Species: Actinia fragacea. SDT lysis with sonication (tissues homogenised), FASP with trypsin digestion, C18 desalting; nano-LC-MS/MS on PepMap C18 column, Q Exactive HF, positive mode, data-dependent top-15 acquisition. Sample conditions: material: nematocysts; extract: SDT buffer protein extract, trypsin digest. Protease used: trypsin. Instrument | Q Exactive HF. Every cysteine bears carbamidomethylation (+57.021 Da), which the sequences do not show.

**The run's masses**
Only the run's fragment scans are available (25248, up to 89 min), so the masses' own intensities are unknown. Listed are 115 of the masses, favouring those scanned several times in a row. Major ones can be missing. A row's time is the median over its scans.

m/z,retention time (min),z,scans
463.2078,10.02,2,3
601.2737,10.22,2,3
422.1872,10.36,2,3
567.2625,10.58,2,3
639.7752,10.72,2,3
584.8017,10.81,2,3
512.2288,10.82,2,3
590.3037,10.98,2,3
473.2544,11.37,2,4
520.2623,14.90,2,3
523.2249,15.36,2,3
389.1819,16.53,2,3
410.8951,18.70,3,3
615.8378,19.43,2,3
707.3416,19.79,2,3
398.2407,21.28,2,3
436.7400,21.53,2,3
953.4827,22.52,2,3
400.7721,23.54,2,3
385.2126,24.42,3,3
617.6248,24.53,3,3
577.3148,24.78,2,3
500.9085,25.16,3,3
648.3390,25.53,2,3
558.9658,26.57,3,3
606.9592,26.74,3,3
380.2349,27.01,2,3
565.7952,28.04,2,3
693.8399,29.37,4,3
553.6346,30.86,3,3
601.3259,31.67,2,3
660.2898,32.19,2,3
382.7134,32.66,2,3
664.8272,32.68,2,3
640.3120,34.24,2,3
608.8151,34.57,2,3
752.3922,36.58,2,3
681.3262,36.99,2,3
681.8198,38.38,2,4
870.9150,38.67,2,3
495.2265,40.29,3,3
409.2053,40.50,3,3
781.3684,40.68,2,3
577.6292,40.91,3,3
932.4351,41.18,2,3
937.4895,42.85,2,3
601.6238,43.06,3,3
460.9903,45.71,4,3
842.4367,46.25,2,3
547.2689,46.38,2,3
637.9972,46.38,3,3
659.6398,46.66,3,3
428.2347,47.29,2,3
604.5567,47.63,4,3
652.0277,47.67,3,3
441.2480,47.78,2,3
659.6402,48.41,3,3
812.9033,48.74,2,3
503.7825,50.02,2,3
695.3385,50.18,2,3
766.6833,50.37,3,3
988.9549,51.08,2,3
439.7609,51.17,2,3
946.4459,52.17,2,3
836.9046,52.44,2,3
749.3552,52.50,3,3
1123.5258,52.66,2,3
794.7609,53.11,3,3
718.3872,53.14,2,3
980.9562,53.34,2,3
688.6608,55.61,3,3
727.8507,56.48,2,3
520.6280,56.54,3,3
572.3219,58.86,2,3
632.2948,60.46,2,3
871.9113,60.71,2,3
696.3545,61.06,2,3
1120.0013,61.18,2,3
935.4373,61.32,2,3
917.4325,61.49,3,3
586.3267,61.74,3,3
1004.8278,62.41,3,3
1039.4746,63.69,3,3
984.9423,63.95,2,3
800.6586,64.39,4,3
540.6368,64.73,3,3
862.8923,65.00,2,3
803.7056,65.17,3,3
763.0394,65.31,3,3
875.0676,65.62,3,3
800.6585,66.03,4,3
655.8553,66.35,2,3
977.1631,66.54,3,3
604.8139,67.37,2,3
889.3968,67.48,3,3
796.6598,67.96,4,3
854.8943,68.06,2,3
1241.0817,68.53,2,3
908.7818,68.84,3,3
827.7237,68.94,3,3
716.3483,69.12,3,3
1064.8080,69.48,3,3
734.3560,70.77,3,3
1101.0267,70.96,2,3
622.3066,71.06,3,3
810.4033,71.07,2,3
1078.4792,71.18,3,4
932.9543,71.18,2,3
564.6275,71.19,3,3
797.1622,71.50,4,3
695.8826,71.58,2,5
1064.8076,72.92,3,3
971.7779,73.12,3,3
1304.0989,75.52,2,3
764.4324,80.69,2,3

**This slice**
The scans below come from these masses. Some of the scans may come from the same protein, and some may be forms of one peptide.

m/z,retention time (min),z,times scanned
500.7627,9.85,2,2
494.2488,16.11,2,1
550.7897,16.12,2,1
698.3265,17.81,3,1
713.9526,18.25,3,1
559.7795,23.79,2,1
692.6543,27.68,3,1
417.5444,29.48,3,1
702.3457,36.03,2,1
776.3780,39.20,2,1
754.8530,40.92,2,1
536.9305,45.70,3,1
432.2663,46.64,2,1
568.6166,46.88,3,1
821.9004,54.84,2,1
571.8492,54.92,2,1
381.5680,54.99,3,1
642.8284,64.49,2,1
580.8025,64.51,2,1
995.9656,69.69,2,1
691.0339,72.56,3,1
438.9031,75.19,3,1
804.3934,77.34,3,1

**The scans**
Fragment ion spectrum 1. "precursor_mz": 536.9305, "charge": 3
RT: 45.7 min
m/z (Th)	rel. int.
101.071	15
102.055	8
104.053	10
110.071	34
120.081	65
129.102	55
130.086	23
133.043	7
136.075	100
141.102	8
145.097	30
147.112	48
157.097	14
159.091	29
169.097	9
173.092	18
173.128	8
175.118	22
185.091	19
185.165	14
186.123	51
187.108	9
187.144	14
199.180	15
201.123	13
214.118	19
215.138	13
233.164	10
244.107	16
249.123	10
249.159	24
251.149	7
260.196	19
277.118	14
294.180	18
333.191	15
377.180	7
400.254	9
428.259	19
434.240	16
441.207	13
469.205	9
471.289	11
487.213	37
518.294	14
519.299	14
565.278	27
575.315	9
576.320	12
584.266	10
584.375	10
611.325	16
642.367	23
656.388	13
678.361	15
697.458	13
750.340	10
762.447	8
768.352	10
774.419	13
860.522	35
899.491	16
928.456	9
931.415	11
First choice: KENDPPSYIMTWK, probability 99%
Annotated peaks:
immonium E: 102.055
immonium M: 104.053
y1-H2O+: 129.102
y1-NH3+: 130.086
immonium Y: 136.075
y1+: 147.112
immonium W: 159.091
b4++: 244.107
y2+: 333.191
y3+: 434.240
b4-H2O+: 469.205
b4+: 487.213
y4+: 565.278
b5+: 584.266
y5+: 678.361
b7-H2O+: 750.340
b7+: 768.352
y7+: 928.456
b8+: 931.415

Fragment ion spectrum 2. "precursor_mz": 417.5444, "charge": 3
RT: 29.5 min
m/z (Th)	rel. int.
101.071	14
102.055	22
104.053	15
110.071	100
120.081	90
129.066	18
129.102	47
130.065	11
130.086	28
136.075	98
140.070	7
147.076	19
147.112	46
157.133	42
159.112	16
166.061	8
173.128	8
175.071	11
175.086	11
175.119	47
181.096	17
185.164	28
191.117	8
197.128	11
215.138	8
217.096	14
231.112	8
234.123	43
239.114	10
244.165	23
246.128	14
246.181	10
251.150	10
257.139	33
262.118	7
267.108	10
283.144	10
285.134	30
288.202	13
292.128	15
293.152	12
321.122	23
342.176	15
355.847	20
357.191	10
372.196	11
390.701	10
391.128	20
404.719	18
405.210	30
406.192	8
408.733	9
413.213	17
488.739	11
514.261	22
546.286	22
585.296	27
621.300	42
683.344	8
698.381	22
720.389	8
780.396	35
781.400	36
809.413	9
First choice: NFYQLATHEK, probability 99%
Annotated peaks:
immonium Q: 101.071
immonium E: 102.055
immonium H: 110.071
immonium F: 120.081
y1-H2O+: 129.102
y1-NH3+: 130.086
immonium Y: 136.075
y1+: 147.112
a2+: 234.123
b2+: 262.118
y5++: 293.152
y7-H2O++: 404.719
y7-NH3++: 405.210
y3+: 413.213
y4+: 514.261
y5+: 585.296
y6+: 698.381
y7-NH3+: 809.413

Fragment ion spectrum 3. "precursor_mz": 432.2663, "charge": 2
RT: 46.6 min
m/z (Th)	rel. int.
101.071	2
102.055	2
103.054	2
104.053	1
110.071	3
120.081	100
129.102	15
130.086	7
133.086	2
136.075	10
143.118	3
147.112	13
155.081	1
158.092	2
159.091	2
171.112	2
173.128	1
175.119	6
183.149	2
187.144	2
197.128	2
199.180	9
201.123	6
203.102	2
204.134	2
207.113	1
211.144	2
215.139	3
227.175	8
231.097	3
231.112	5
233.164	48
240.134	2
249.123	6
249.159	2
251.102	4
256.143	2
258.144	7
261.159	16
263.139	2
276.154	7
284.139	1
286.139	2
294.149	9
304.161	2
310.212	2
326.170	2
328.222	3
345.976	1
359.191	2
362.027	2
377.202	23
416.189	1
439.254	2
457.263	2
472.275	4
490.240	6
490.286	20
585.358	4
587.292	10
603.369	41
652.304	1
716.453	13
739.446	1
First choice: FLILTEK, probability 99%
Annotated peaks:
immonium E: 102.055
immonium F: 120.081
y1-H2O+: 129.102
y1-NH3+: 130.086
y1+: 147.112
int(LT-CO): 187.144
int(LT-H2O): 197.128
int(LI-CO): 199.180
int(TE-CO): 203.102
int(LT): 215.139
int(LI): 227.175
int(TE): 231.097
a2+: 233.164
y2-H2O+: 258.144
b2+: 261.159
y2+: 276.154
int(ILT-H2O): 310.212
int(ILT): 328.222
y3-H2O+: 359.191
y3+: 377.202
int(ILTE): 457.263
y4-H2O+: 472.275
y4+: 490.286
y5-H2O+: 585.358
y5+: 603.369
y6+: 716.453

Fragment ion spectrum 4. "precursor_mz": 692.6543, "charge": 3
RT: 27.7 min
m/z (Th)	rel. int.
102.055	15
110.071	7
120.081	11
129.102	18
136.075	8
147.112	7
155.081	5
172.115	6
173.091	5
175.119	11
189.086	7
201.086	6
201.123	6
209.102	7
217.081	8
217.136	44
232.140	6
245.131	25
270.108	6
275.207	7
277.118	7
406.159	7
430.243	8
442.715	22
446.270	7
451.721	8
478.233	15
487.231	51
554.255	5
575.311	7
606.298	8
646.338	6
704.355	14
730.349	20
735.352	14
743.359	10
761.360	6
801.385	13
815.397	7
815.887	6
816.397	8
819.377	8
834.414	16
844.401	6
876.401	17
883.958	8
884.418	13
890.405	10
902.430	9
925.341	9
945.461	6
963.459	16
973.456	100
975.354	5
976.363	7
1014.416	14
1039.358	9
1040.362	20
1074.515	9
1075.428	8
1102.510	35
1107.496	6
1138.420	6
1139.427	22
First choice: [Gln->pyro-Glu]-QMVDKDGQEVEVSEEDKK, probability 90%
Annotated peaks:
immonium E: 102.055
y1-H2O+: 129.102
y1+: 147.112
y2+: 275.207
y6+: 735.352
y14-H2O++: 801.385
y7+: 834.414
y8+: 963.459
b9+: 1014.416

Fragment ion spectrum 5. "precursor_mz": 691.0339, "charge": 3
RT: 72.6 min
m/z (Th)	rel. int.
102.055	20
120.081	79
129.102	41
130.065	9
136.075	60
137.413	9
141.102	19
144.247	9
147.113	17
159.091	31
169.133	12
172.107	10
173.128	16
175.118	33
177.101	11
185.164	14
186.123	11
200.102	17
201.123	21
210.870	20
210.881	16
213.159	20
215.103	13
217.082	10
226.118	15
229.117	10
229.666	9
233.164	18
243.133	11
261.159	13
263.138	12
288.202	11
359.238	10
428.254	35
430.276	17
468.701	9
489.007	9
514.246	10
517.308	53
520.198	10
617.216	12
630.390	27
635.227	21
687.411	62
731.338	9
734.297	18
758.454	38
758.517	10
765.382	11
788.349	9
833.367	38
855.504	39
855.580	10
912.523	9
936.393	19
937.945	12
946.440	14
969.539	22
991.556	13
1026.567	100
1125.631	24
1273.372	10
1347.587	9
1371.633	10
First choice: FGDEADVVIVGGGPAGLSAAIR, probability 99%
Annotated peaks:
immonium E: 102.055
immonium F: 120.081
int(LS-CO): 173.128
y1+: 175.118
a2+: 177.101
int(VI-CO): 185.164
int(LS): 201.123
int(VI): 213.159
int(DV): 215.103
int(GPA): 226.118
y2+: 288.202
y3+: 359.238
y9++: 428.254
y4+: 430.276
y5+: 517.308
b5+: 520.198
b6-H2O+: 617.216
y6+: 630.390
b6+: 635.227
y7+: 687.411
b7+: 734.297
y8+: 758.454
b8+: 833.367
y9+: 855.504
y10+: 912.523
b9+: 946.440
y11+: 969.539
y12+: 1026.567
y13+: 1125.631

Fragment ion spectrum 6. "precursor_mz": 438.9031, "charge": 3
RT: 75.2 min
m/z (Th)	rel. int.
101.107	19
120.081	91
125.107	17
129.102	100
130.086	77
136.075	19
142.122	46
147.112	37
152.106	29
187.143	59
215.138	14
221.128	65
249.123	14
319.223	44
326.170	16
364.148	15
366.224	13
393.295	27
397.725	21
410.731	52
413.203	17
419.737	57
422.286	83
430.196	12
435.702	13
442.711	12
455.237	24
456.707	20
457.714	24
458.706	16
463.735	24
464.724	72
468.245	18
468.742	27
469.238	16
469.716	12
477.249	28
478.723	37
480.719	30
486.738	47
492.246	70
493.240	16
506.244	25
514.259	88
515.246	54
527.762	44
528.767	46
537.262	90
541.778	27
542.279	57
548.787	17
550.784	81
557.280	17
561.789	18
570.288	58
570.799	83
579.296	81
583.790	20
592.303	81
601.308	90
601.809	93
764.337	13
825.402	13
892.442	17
First choice: none found

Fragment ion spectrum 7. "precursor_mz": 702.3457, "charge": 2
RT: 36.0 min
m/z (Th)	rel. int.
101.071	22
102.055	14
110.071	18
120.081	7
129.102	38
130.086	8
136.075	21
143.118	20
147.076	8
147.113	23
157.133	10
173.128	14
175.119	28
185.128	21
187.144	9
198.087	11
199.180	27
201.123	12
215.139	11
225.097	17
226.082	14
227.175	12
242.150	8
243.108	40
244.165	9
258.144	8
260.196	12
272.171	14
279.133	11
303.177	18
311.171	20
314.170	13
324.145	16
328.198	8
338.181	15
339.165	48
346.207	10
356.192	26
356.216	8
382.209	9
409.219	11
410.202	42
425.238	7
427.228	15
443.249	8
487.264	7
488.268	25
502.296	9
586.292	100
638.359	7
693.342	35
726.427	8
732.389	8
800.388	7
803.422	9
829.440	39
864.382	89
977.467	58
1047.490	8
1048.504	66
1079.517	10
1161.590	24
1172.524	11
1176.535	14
First choice: QNLAIYDGPEQR, probability 90%
Annotated peaks:
a1+: 101.071
immonium E: 102.055
immonium Y: 136.075
int(LA-CO): 157.133
y1+: 175.119
int(LA): 185.128
b2-H2O+: 225.097
b2-NH3+: 226.082
b2+: 243.108
y2+: 303.177
a3+: 328.198
b3-H2O+: 338.181
b3-NH3+: 339.165
b3+: 356.192
b4-H2O+: 409.219
b4-NH3+: 410.202
b4+: 427.228
y5+: 586.292
p-H2O++: 693.342
b7-H2O+: 800.388
y7+: 864.382
y8+: 977.467
y9+: 1048.504
y10+: 1161.590

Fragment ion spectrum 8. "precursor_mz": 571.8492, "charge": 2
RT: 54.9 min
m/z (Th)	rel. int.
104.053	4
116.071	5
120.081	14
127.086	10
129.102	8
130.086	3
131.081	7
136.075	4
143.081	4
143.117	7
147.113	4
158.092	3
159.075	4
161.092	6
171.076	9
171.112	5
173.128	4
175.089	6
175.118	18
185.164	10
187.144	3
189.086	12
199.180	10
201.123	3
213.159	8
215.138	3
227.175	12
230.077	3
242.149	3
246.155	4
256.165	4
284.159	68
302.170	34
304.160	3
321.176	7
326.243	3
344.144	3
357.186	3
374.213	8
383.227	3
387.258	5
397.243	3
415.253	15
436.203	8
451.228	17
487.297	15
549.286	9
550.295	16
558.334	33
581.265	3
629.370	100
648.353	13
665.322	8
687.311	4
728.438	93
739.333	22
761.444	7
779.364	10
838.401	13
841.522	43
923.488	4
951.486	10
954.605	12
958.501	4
First choice: STLLVAALQAR, probability 99%
Annotated peaks:
int(AA): 143.081
int(VA-CO): 143.117
y1-NH3+: 158.092
a2+: 161.092
b2-H2O+: 171.076
int(VA): 171.112
y1+: 175.118
int(LV-CO): 185.164
int(TL-CO): 187.144
b2+: 189.086
int(LL-CO): 199.180
int(LV): 213.159
int(TL): 215.138
int(LL): 227.175
int(LQ): 242.149
y2+: 246.155
int(AAL): 256.165
b3-H2O+: 284.159
b3+: 302.170
int(LLV): 326.243
y3-NH3+: 357.186
y3+: 374.213
a4+: 387.258
b4-H2O+: 397.243
b4+: 415.253
y4+: 487.297
y5+: 558.334
y6+: 629.370
y7+: 728.438
y8+: 841.522
y9+: 954.605
Another precursor seems to contribute: SAPRPDDVLIVIDSSK (3+), giving y1+ 147.113, b2+ 159.075, y3+ 321.176, y4+ 436.203, y5+ 549.286, y6+ 648.353, b7+ 739.333, b8+ 838.401, b9+ 951.486

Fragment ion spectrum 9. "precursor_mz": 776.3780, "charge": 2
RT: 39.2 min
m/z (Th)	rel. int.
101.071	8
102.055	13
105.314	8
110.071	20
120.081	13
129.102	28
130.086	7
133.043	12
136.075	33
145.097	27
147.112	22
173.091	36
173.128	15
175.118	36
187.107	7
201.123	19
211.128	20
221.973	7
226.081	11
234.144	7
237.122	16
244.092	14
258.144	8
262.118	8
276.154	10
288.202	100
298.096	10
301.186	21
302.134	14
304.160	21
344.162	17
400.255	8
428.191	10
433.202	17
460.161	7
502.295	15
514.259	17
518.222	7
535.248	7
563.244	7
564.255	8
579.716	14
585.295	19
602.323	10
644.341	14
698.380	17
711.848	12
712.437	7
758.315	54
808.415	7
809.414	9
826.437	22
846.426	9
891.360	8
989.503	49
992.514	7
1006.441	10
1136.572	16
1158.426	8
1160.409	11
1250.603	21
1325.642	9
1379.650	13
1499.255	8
Against scan 2, the neutral mass is about 301.13 Da heavier. The peaks in common include scan 2's y1+, y4+, y5+ and y6+. Shifted by that mass: scan 2's b2+ to 563.244 (b5+ here).
First choice: TAENFYQLATHEK, probability 99%
Annotated peaks:
immonium Q: 101.071
immonium E: 102.055
immonium H: 110.071
immonium F: 120.081
y1-H2O+: 129.102
y1-NH3+: 130.086
immonium Y: 136.075
a2+: 145.097
y1+: 147.112
b2+: 173.091
y2-H2O+: 258.144
y2+: 276.154
b3+: 302.134
y4+: 514.259
a5+: 535.248
b5+: 563.244
y5+: 585.295
y6+: 698.380
y7-NH3+: 809.414
y7+: 826.437
y8+: 989.503
y9+: 1136.572
y10+: 1250.603
y11+: 1379.650

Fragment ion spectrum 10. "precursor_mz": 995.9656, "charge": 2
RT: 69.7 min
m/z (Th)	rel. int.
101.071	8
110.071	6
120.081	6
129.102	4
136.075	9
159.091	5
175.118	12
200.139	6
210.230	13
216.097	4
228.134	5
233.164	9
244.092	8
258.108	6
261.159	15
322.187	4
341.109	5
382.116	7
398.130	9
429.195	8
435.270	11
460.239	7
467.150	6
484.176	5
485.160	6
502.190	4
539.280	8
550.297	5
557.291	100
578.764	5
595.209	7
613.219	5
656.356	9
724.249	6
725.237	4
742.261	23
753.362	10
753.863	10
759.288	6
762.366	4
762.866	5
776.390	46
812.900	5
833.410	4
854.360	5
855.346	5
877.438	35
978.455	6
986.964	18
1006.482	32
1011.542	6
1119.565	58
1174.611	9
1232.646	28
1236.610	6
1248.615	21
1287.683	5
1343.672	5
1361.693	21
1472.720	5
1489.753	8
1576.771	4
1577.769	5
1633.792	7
First choice: QDNGSQEILETPEDIFR, probability 90%
Annotated peaks:
a1+: 101.071
immonium F: 120.081
y1+: 175.118
a2+: 216.097
b2+: 244.092
int(QE): 258.108
y2+: 322.187
b3-NH3+: 341.109
b4-NH3+: 398.130
y3+: 435.270
b5-H2O+: 484.176
b5-NH3+: 485.160
b5+: 502.190
y4+: 550.297
b6-NH3+: 613.219
b7-NH3+: 742.261
b7+: 759.288
y6+: 776.390
b8-H2O+: 854.360
b8-NH3+: 855.346
y7+: 877.438
p-H2O++: 986.964
y8+: 1006.482
y9+: 1119.565
y10+: 1232.646
y11-H2O+: 1343.672
y11+: 1361.693
y12-NH3+: 1472.720
y12+: 1489.753
y13+: 1576.771
y13+ iso1: 1577.769
y14+: 1633.792
Another precursor seems to contribute: FLLSDQLYANAVVPPSEK (2+), giving b2+ 261.159, y4+ 460.239, y5+ 557.291, y6+ 656.356, y10+ 1011.542, y11+ 1174.611, y12+ 1287.683

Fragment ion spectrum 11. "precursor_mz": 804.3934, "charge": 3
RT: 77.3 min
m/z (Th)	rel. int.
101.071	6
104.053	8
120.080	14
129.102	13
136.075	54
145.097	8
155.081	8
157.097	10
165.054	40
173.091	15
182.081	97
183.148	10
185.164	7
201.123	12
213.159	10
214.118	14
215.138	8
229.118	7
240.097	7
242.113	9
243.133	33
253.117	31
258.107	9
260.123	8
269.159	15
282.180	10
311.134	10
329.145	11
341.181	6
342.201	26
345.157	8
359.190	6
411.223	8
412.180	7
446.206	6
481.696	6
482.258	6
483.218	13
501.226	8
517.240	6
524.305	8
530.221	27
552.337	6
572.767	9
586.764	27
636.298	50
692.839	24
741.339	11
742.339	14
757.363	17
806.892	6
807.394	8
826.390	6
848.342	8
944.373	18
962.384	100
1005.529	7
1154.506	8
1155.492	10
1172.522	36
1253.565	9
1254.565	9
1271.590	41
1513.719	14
First choice: GVGMTADTDNPLVLEVVTASSTAY, probability 99%
Annotated peaks:
immonium M: 104.053
a2+: 129.102
immonium Y: 136.075
int(TA-CO): 145.097
int(TA-H2O): 155.081
b2+: 157.097
int(TA): 173.091
y1+: 182.081
int(LV-CO): 185.164
int(VT): 201.123
int(LV): 213.159
b3+: 214.118
int(LE-CO): 215.138
int(EV): 229.118
int(TAS-H2O): 242.113
int(LE): 243.133
y2+: 253.117
int(TAS): 260.123
int(VLE): 342.201
b4+: 345.157
int(VTAS): 359.190
b5+: 446.206
b6+: 517.240
int(PLVLE): 552.337
b9+: 848.342
b10-H2O+: 944.373
b10+: 962.384
b12-H2O+: 1154.506
b12-NH3+: 1155.492
b12+: 1172.522
b13-NH3+: 1254.565
b13+: 1271.590
b15+: 1513.719

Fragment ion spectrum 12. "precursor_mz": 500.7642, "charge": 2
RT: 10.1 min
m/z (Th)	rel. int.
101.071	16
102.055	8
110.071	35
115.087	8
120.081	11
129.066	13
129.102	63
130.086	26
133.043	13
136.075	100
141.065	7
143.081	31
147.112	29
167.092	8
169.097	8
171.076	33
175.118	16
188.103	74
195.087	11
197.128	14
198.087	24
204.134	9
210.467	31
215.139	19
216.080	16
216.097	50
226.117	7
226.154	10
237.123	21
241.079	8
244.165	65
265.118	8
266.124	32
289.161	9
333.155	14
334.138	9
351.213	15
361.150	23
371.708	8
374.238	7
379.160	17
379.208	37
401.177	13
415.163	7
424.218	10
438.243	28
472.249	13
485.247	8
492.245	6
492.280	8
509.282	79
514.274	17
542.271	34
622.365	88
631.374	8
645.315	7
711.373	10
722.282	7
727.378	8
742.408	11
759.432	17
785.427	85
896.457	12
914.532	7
First choice: NTYLAGHPK, probability 99%
Annotated peaks:
int(AG-CO): 101.071
immonium H: 110.071
int(AG): 129.066
y1-H2O+: 129.102
y1-NH3+: 130.086
immonium Y: 136.075
y1+: 147.112
int(GH-CO): 167.092
a2+: 188.103
int(GH): 195.087
b2-H2O+: 198.087
b2+: 216.097
y2-H2O+: 226.154
int(TY-CO): 237.123
y2+: 244.165
int(TY): 265.118
int(AGH): 266.124
b3-H2O+: 361.150
b3+: 379.160
int(LAGH): 379.208
y4+: 438.243
b4+: 492.245
y5+: 509.282
y6+: 622.365
y7+: 785.427

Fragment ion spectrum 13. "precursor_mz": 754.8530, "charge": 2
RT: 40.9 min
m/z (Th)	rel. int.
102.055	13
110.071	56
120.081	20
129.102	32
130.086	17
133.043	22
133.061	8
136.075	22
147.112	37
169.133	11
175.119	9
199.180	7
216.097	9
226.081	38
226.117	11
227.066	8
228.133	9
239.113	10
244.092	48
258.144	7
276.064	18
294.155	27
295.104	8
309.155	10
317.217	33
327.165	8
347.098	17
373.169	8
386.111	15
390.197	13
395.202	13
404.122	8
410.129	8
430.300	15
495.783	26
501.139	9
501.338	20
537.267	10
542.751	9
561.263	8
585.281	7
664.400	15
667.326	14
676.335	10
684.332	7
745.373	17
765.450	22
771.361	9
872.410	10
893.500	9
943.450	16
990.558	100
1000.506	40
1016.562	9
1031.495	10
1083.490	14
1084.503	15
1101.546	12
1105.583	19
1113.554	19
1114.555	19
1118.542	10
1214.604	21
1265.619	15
First choice: ENCDPQTYAIGIK, probability 99%
Annotated peaks:
a1+: 102.055
y1-H2O+: 129.102
y1-NH3+: 130.086
immonium C(cam): 133.043
immonium Y: 136.075
y1+: 147.112
a2+: 216.097
b2-H2O+: 226.081
int(PQ): 226.117
b2-NH3+: 227.066
b2+: 244.092
int(CD): 276.064
int(PQT-H2O): 309.155
y3+: 317.217
int(PQT): 327.165
b3-H2O+: 386.111
b3+: 404.122
y4+: 430.300
y9++: 495.783
b4-H2O+: 501.139
y5+: 501.338
int(PQTYA): 561.263
y6+: 664.400
y7+: 765.450
y8+: 893.500
y9+: 990.558
y10+: 1105.583
y11+: 1265.619

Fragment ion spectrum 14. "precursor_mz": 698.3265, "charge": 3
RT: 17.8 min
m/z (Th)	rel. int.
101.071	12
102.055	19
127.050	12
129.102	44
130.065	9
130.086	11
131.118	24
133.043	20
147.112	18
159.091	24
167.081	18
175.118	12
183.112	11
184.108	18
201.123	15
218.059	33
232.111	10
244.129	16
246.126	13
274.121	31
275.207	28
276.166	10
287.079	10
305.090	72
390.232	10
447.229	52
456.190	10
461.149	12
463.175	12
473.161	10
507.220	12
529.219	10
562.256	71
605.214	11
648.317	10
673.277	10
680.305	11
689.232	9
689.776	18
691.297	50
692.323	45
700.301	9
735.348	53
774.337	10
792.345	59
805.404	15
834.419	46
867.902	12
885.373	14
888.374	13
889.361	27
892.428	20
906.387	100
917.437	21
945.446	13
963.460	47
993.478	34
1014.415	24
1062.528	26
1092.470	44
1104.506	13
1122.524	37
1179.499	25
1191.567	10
Compared with scan 4, this peptide measures about 17.02 Da heavier. Shared peaks include that scan's y1+, y2+, y6+, y7+ and y8+.
First choice: QMVDKDGQEVEVSEEDKK, probability 99%
Annotated peaks:
a1+: 101.071
immonium E: 102.055
y1-H2O+: 129.102
y1-NH3+: 130.086
y1+: 147.112
a2+: 232.111
y2+: 275.207
y3+: 390.232
b4-H2O+: 456.190
int(SEED): 461.149
b9-H2O++: 507.220
y5+: 648.317
p-H2O+++: 692.323
b6-NH3+: 700.301
y6+: 735.348
b7+: 774.337
y7+: 834.419
y15++: 867.902
b8-NH3+: 885.373
y16++: 917.437
y8-H2O+: 945.446
y8+: 963.460
b9-NH3+: 1014.415
y9+: 1062.528
y10+: 1191.567
Another precursor seems to contribute: LCETSSDNTLQK (2+), giving b2+ 274.121, y7+ 805.404, y8+ 892.428, y9+ 993.478, y10+ 1122.524

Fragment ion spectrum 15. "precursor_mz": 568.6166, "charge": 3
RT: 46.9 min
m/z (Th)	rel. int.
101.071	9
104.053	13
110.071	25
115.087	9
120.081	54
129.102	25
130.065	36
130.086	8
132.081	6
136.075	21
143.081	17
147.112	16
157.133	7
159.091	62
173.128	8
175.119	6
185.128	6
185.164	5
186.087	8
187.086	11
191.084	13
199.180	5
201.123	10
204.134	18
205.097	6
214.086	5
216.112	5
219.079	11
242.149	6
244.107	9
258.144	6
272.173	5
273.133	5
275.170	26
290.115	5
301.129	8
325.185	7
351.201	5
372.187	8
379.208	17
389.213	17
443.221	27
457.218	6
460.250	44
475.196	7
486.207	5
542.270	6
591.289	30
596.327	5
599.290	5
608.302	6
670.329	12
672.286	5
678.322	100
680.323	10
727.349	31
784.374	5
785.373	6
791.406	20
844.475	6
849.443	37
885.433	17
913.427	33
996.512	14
First choice: LQHYGAGWLSMANAGK, probability 99%
Annotated peaks:
immonium Q: 101.071
immonium M: 104.053
immonium H: 110.071
y1-H2O+: 129.102
y1-NH3+: 130.086
immonium Y: 136.075
y1+: 147.112
immonium W: 159.091
int(LS-CO): 173.128
int(AN): 186.087
int(SM-CO): 191.084
int(LS): 201.123
y2+: 204.134
int(GW-CO): 216.112
int(SM): 219.079
b2+: 242.149
int(GW): 244.107
y3-NH3+: 258.144
int(HY-CO): 273.133
y3+: 275.170
int(SMA): 290.115
int(HY): 301.129
y4-NH3+: 372.187
b3+: 379.208
y4+: 389.213
y5-NH3+: 443.221
b8++: 457.218
y5+: 460.250
int(QHYG): 486.207
b4+: 542.270
y6+: 591.289
b5+: 599.290
b6+: 670.329
y7+: 678.322
b7+: 727.349
y8+: 791.406
a8+: 885.433
b8+: 913.427

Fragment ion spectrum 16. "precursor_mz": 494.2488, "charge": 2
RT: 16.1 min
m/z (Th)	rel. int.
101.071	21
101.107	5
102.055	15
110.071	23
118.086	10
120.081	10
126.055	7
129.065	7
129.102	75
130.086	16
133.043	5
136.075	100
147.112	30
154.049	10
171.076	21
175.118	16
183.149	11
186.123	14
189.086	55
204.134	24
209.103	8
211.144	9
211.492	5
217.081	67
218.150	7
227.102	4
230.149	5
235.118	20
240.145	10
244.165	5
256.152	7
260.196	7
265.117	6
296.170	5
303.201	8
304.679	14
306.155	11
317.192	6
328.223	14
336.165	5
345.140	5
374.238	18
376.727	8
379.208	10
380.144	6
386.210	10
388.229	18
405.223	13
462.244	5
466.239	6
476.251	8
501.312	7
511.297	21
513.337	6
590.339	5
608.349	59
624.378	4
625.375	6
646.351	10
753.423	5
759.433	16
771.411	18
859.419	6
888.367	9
First choice: SEYPHAVGK, probability 99%
Annotated peaks:
immonium K: 101.107
immonium E: 102.055
immonium H: 110.071
y1-H2O+: 129.102
y1-NH3+: 130.086
immonium Y: 136.075
y1+: 147.112
y2-H2O+: 186.123
a2+: 189.086
y2+: 204.134
int(HA): 209.103
b2+: 217.081
int(PH): 235.118
y5++: 256.152
y3+: 303.201
y6++: 304.679
int(PHA): 306.155
y4+: 374.238
b3+: 380.144
y7++: 386.210
int(PHAV): 405.223
int(PHAVG): 462.244
y5+: 511.297
y6+: 608.349
y7+: 771.411

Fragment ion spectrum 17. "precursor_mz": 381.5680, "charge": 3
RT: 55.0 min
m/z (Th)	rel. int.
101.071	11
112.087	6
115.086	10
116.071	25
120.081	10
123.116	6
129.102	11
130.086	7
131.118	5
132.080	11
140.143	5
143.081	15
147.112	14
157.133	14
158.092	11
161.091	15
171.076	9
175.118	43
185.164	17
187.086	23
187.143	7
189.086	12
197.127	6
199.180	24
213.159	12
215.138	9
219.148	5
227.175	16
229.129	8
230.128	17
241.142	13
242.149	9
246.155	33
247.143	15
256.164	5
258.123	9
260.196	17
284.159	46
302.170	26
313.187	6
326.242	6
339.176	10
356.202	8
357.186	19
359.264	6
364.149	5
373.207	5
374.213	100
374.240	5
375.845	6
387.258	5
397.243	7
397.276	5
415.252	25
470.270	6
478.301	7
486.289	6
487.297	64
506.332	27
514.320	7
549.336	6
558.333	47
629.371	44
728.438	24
Same neutral mass as scan 8, at another charge and at about the same time. The peaks in common include scan 8's b4+, y1+, y2+, y3+, y4+, y5+, y6+ and y7+.
First choice: STLLVAALQAR, probability 99%
Annotated peaks:
immonium Q: 101.071
immonium R-NH3: 112.087
int(AA-CO): 115.086
int(AA): 143.081
y1-NH3+: 158.092
a2+: 161.091
b2-H2O+: 171.076
y1+: 175.118
int(LV-CO): 185.164
int(TL-CO): 187.143
b2+: 189.086
int(TL-H2O): 197.127
int(LL-CO): 199.180
int(LV): 213.159
int(TL): 215.138
int(LL): 227.175
y2-NH3+: 229.129
int(LQ): 242.149
y2+: 246.155
int(AAL): 256.164
b3-H2O+: 284.159
b3+: 302.170
int(ALQ): 313.187
int(LLV): 326.242
y3-H2O+: 356.202
y3-NH3+: 357.186
y3+: 374.213
a4+: 387.258
b4-H2O+: 397.243
b4+: 415.252
y4-NH3+: 470.270
y4+: 487.297
b5+: 514.320
y5+: 558.333
y6+: 629.371
y7+: 728.438

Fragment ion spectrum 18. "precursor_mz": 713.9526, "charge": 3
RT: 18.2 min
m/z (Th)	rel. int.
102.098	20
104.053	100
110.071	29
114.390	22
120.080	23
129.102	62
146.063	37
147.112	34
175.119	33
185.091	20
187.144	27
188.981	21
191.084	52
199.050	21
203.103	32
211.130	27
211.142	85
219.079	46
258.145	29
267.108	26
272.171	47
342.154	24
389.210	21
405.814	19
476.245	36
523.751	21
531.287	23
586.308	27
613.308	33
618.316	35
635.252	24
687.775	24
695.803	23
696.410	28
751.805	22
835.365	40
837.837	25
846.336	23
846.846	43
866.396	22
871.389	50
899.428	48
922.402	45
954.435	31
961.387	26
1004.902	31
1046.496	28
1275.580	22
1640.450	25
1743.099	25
First choice: MSTEGDEDDNFGTQHSNQK, probability 99%
Annotated peaks:
immonium M: 104.053
immonium H: 110.071
immonium F: 120.080
y1-H2O+: 129.102
y1+: 147.112
a2+: 191.084
b2+: 219.079
y2-NH3+: 258.145
y3+: 389.210
y4+: 476.245
y9++: 523.751
y5+: 613.308
y12++: 695.803
y13-NH3++: 751.805
y15-NH3++: 837.837
y15++: 846.336
y8+: 899.428
y17++: 961.387
y18++: 1004.902
y9+: 1046.496

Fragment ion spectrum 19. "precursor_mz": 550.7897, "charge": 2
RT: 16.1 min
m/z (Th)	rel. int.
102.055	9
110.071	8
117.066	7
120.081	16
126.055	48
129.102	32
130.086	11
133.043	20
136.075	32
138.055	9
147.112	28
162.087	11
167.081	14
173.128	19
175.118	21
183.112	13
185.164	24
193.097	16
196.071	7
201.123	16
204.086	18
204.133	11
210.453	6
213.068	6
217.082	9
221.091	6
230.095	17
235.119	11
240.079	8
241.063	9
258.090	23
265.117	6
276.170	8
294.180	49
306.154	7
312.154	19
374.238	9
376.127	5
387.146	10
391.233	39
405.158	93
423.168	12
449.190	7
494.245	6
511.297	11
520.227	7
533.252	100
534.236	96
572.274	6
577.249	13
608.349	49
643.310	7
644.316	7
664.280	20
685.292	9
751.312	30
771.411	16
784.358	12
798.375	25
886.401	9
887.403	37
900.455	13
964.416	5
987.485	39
Compared with scan 16, this peptide measures about 113.08 Da heavier. Recurring here: that scan's y1+, y2+, y4+, y5+, y6+ and y7+.
First choice: ISEYPHAVGK, probability 99%
Annotated peaks:
immonium E: 102.055
immonium H: 110.071
y1-H2O+: 129.102
y1-NH3+: 130.086
immonium Y: 136.075
y1+: 147.112
a2+: 173.128
b2-H2O+: 183.112
b2+: 201.123
y2+: 204.133
int(PHA): 306.154
b3-H2O+: 312.154
y4+: 374.238
y9++: 494.245
y5+: 511.297
b5-H2O+: 572.274
y6+: 608.349
y7+: 771.411
b7+: 798.375
y8+: 900.455
y9+: 987.485

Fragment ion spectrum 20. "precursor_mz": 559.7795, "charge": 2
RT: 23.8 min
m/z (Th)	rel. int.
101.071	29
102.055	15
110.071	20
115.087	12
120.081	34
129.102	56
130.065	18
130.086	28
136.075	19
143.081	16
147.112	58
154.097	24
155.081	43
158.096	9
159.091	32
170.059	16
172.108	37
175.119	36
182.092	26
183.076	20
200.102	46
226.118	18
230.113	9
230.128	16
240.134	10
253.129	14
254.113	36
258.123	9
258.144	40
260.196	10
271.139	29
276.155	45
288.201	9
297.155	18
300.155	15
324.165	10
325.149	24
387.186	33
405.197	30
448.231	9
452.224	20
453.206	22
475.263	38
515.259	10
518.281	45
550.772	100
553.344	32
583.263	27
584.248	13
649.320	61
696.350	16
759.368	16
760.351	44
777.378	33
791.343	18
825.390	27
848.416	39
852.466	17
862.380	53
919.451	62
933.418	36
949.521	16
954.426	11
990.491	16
First choice: QAAAQMLEEK, probability 99%
Annotated peaks:
a1+: 101.071
immonium E: 102.055
int(AA-CO): 115.087
y1-H2O+: 129.102
y1-NH3+: 130.086
int(AA): 143.081
y1+: 147.112
a2+: 172.108
b2-H2O+: 182.092
b2-NH3+: 183.076
b2+: 200.102
b3-H2O+: 253.129
b3-NH3+: 254.113
y2-H2O+: 258.144
b3+: 271.139
y2+: 276.155
b4-H2O+: 324.165
b4-NH3+: 325.149
y3-H2O+: 387.186
y3+: 405.197
b5-H2O+: 452.224
b5-NH3+: 453.206
y4+: 518.281
p-H2O++: 550.772
b6-H2O+: 583.263
b6-NH3+: 584.248
y5+: 649.320
b7-H2O+: 696.350
y6-H2O+: 759.368
y6-NH3+: 760.351
y6+: 777.378
b8-H2O+: 825.390
y7+: 848.416
y8+: 919.451
b9-H2O+: 954.426
y9+: 990.491

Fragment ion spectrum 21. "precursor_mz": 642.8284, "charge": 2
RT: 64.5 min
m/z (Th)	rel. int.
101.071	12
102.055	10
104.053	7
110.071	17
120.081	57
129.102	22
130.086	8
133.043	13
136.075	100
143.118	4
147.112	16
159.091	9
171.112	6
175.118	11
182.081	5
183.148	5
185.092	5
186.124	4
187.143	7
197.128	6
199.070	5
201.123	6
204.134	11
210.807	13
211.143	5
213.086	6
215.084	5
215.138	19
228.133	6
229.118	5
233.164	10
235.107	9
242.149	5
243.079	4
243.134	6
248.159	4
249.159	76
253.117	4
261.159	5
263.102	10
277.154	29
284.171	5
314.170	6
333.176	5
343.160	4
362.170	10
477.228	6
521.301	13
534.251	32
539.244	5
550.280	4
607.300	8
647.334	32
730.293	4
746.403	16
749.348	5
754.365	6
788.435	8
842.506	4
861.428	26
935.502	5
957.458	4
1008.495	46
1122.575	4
First choice: YLFDVLGGSEGK, probability 99%
Annotated peaks:
immonium E: 102.055
immonium F: 120.081
y1-H2O+: 129.102
y1-NH3+: 130.086
immonium Y: 136.075
int(LG-CO): 143.118
y1+: 147.112
int(LG): 171.112
y2-H2O+: 186.124
y2+: 204.134
int(LGG): 228.133
int(LF-CO): 233.164
int(FD-CO): 235.107
a2+: 249.159
int(LF): 261.159
int(FD): 263.102
b2+: 277.154
y3+: 333.176
int(FDV): 362.170
y5+: 477.228
y6+: 534.251
b4+: 539.244
y7+: 647.334
y8+: 746.403
y9+: 861.428
y10+: 1008.495

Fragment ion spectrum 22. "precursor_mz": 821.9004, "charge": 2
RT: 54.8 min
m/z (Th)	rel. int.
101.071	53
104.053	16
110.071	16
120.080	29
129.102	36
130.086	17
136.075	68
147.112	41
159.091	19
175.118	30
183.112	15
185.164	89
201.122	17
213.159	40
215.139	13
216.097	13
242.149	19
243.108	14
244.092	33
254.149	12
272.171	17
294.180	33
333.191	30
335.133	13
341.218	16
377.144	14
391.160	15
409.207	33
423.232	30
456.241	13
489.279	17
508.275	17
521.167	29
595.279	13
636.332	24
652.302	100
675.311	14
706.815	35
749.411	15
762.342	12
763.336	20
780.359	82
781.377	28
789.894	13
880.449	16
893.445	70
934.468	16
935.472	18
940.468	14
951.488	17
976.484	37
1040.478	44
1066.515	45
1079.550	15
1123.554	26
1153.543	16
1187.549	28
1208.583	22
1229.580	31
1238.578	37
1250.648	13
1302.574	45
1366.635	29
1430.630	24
First choice: VIQDFM[Oxidation]IQGGDFTR, probability 99%
Annotated peaks:
immonium Q: 101.071
immonium M: 104.053
immonium F: 120.080
y1+: 175.118
a2+: 185.164
b2+: 213.159
int(QD-CO): 216.097
int(IQ): 242.149
int(QGG): 243.108
int(QD): 244.092
b3+: 341.218
int(GGDF): 377.144
int(QDF): 391.160
y3+: 423.232
b4+: 456.241
y5+: 595.279
y6+: 652.302
y12-H2O++: 706.815
y7-H2O+: 762.342
y7-NH3+: 763.336
y7+: 780.359
p-CH4SO++: 789.894
y8+: 893.445
y9-CH4SO+: 976.484
y9+: 1040.478
y10-CH4SO+: 1123.554
y10+: 1187.549
y11-CH4SO+: 1238.578
y11+: 1302.574
y12-CH4SO+: 1366.635
y12+: 1430.630

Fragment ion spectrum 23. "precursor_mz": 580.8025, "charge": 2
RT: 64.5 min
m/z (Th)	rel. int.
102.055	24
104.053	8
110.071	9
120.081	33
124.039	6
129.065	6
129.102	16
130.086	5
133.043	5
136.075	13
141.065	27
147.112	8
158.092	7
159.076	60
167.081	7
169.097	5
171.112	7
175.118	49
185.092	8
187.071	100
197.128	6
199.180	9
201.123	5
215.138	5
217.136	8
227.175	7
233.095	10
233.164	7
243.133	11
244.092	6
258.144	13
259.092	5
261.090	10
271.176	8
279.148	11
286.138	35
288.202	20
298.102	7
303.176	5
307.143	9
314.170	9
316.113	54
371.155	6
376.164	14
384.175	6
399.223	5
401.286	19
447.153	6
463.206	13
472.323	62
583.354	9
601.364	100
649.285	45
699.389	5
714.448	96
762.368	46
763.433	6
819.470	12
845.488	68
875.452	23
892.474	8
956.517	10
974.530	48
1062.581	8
First choice: GEEMLEAILR, probability 99%
Annotated peaks:
immonium E: 102.055
immonium M: 104.053
y1-NH3+: 158.092
a2+: 159.076
y1+: 175.118
b2+: 187.071
int(IL-CO): 199.180
int(LE-CO): 215.138
int(IL): 227.175
int(EM-CO): 233.095
int(LE): 243.133
int(EE): 259.092
int(EM): 261.090
y2-NH3+: 271.176
y2+: 288.202
b3-H2O+: 298.102
int(LEA): 314.170
b3+: 316.113
y3+: 401.286
b4+: 447.153
y4+: 472.323
y5-H2O+: 583.354
y5+: 601.364
y6+: 714.448
y7+: 845.488
y8-H2O+: 956.517
y8+: 974.530
Another precursor seems to contribute: DGLLLWCQR (2+), giving b3+ 286.138, y2+ 303.176, b4+ 399.223, y3+ 463.206, y4+ 649.285, y5+ 762.368, y6+ 875.452

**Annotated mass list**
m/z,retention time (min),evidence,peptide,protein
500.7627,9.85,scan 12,NTYLAGHPK,FK506-binding protein 5-like (A0A6P8HFQ2)
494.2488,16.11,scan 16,SEYPHAVGK,Dolichyl-diphosphooligosaccharide--protein glycosyltransferase 48 kDa subunit (A0A6P8HLG9)
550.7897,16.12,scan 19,ISEYPHAVGK,Dolichyl-diphosphooligosaccharide--protein glycosyltransferase 48 kDa subunit (A0A6P8HLG9)
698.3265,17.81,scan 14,QMVDKDGQEVEVSEEDKK,FK506-binding protein 5-like (A0A6P8HFQ2)
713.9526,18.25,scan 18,MSTEGDEDDNFGTQHSNQK,EIF-2-alpha kinase activator GCN1-like (A0A6P8H2I4)
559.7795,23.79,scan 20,QAAAQMLEEK,Serine/threonine-protein kinase 25-like isoform X1 (A0A6P8I6D4)
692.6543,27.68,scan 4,[Gln->pyro-Glu]-QMVDKDGQEVEVSEEDKK,FK506-binding protein 5-like (A0A6P8HFQ2)
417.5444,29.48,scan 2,NFYQLATHEK,Peptidyl-prolyl cis-trans isomerase (A0A6P8HAF1)
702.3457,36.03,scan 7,QNLAIYDGPEQR,Electron transfer flavoprotein-ubiquinone oxidoreductase (A0A6P8H0X8)
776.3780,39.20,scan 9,TAENFYQLATHEK,Peptidyl-prolyl cis-trans isomerase (A0A6P8HAF1)
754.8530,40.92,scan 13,ENCDPQTYAIGIK,Electron transfer flavoprotein-ubiquinone oxidoreductase (A0A6P8H0X8)
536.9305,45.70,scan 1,KENDPPSYIMTWK,FK506-binding protein 5-like (A0A6P8HFQ2)
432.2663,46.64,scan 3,FLILTEK,Electron transfer flavoprotein-ubiquinone oxidoreductase (A0A6P8H0X8)
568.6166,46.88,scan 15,LQHYGAGWLSMANAGK,Peptidyl-prolyl cis-trans isomerase (A0A6P8HAF1)
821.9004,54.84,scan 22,VIQDFM[Oxidation]IQGGDFTR,Peptidyl-prolyl cis-trans isomerase (A0A6P8HAF1)
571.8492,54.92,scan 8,STLLVAALQAR,Dolichyl-diphosphooligosaccharide--protein glycosyltransferase 48 kDa subunit (A0A6P8HLG9)
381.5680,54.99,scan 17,STLLVAALQAR,Dolichyl-diphosphooligosaccharide--protein glycosyltransferase 48 kDa subunit (A0A6P8HLG9)
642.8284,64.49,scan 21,YLFDVLGGSEGK,EIF-2-alpha kinase activator GCN1-like (A0A6P8H2I4)
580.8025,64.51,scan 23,GEEMLEAILR,Serine/threonine-protein kinase 25-like isoform X1 (A0A6P8I6D4)
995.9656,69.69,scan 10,QDNGSQEILETPEDIFR,FK506-binding protein 5-like (A0A6P8HFQ2)
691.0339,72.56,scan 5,FGDEADVVIVGGGPAGLSAAIR,Electron transfer flavoprotein-ubiquinone oxidoreductase (A0A6P8H0X8)
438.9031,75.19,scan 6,unknown,-
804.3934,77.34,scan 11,GVGMTADTDNPLVLEVVTASSTAY,Dolichyl-diphosphooligosaccharide--protein glycosyltransferase 48 kDa subunit (A0A6P8HLG9)

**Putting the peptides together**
- Scans 1, 4, 10, 12 and 14: 4 peptides of FK506-binding protein 5-like (LOC116290839, A0A6P8HFQ2, Actinia tenebrosa). These scans cover residues 425-441, 539-551, 553-570 and 611-619 of its 643 residues.
- Scans 2, 9, 15 and 22: 4 peptides of Peptidyl-prolyl cis-trans isomerase (LOC116286992, A0A6P8HAF1, Actinia tenebrosa). These scans cover residues 55-67, 79-92 and 113-128 of its 204 residues.
- Scans 3, 5, 7 and 13: 4 peptides of Electron transfer flavoprotein-ubiquinone oxidoreductase (LOC116286884, A0A6P8H0X8, Actinia tenebrosa). These scans cover residues 58-79, 140-146, 257-269 and 544-555 of its 613 residues.
- Scans 8, 11, 16, 17 and 19: 4 peptides of Dolichyl-diphosphooligosaccharide--protein glycosyltransferase 48 kDa subunit (LOC116293889, A0A6P8HLG9, Actinia tenebrosa). These scans cover residues 182-205 and 213-233 of its 442 residues.
- Scans 18 and 21: 2 peptides of EIF-2-alpha kinase activator GCN1-like (LOC116287287, A0A6P8H2I4, Actinia tenebrosa). These scans cover residues 325-336 and 1857-1875 of its 2677 residues.
- Scans 20 and 23: 2 peptides of Serine/threonine-protein kinase 25-like isoform X1 (LOC116299589, A0A6P8I6D4, Actinia tenebrosa). These scans cover residues 348-357 and 639-648 of its 653 residues.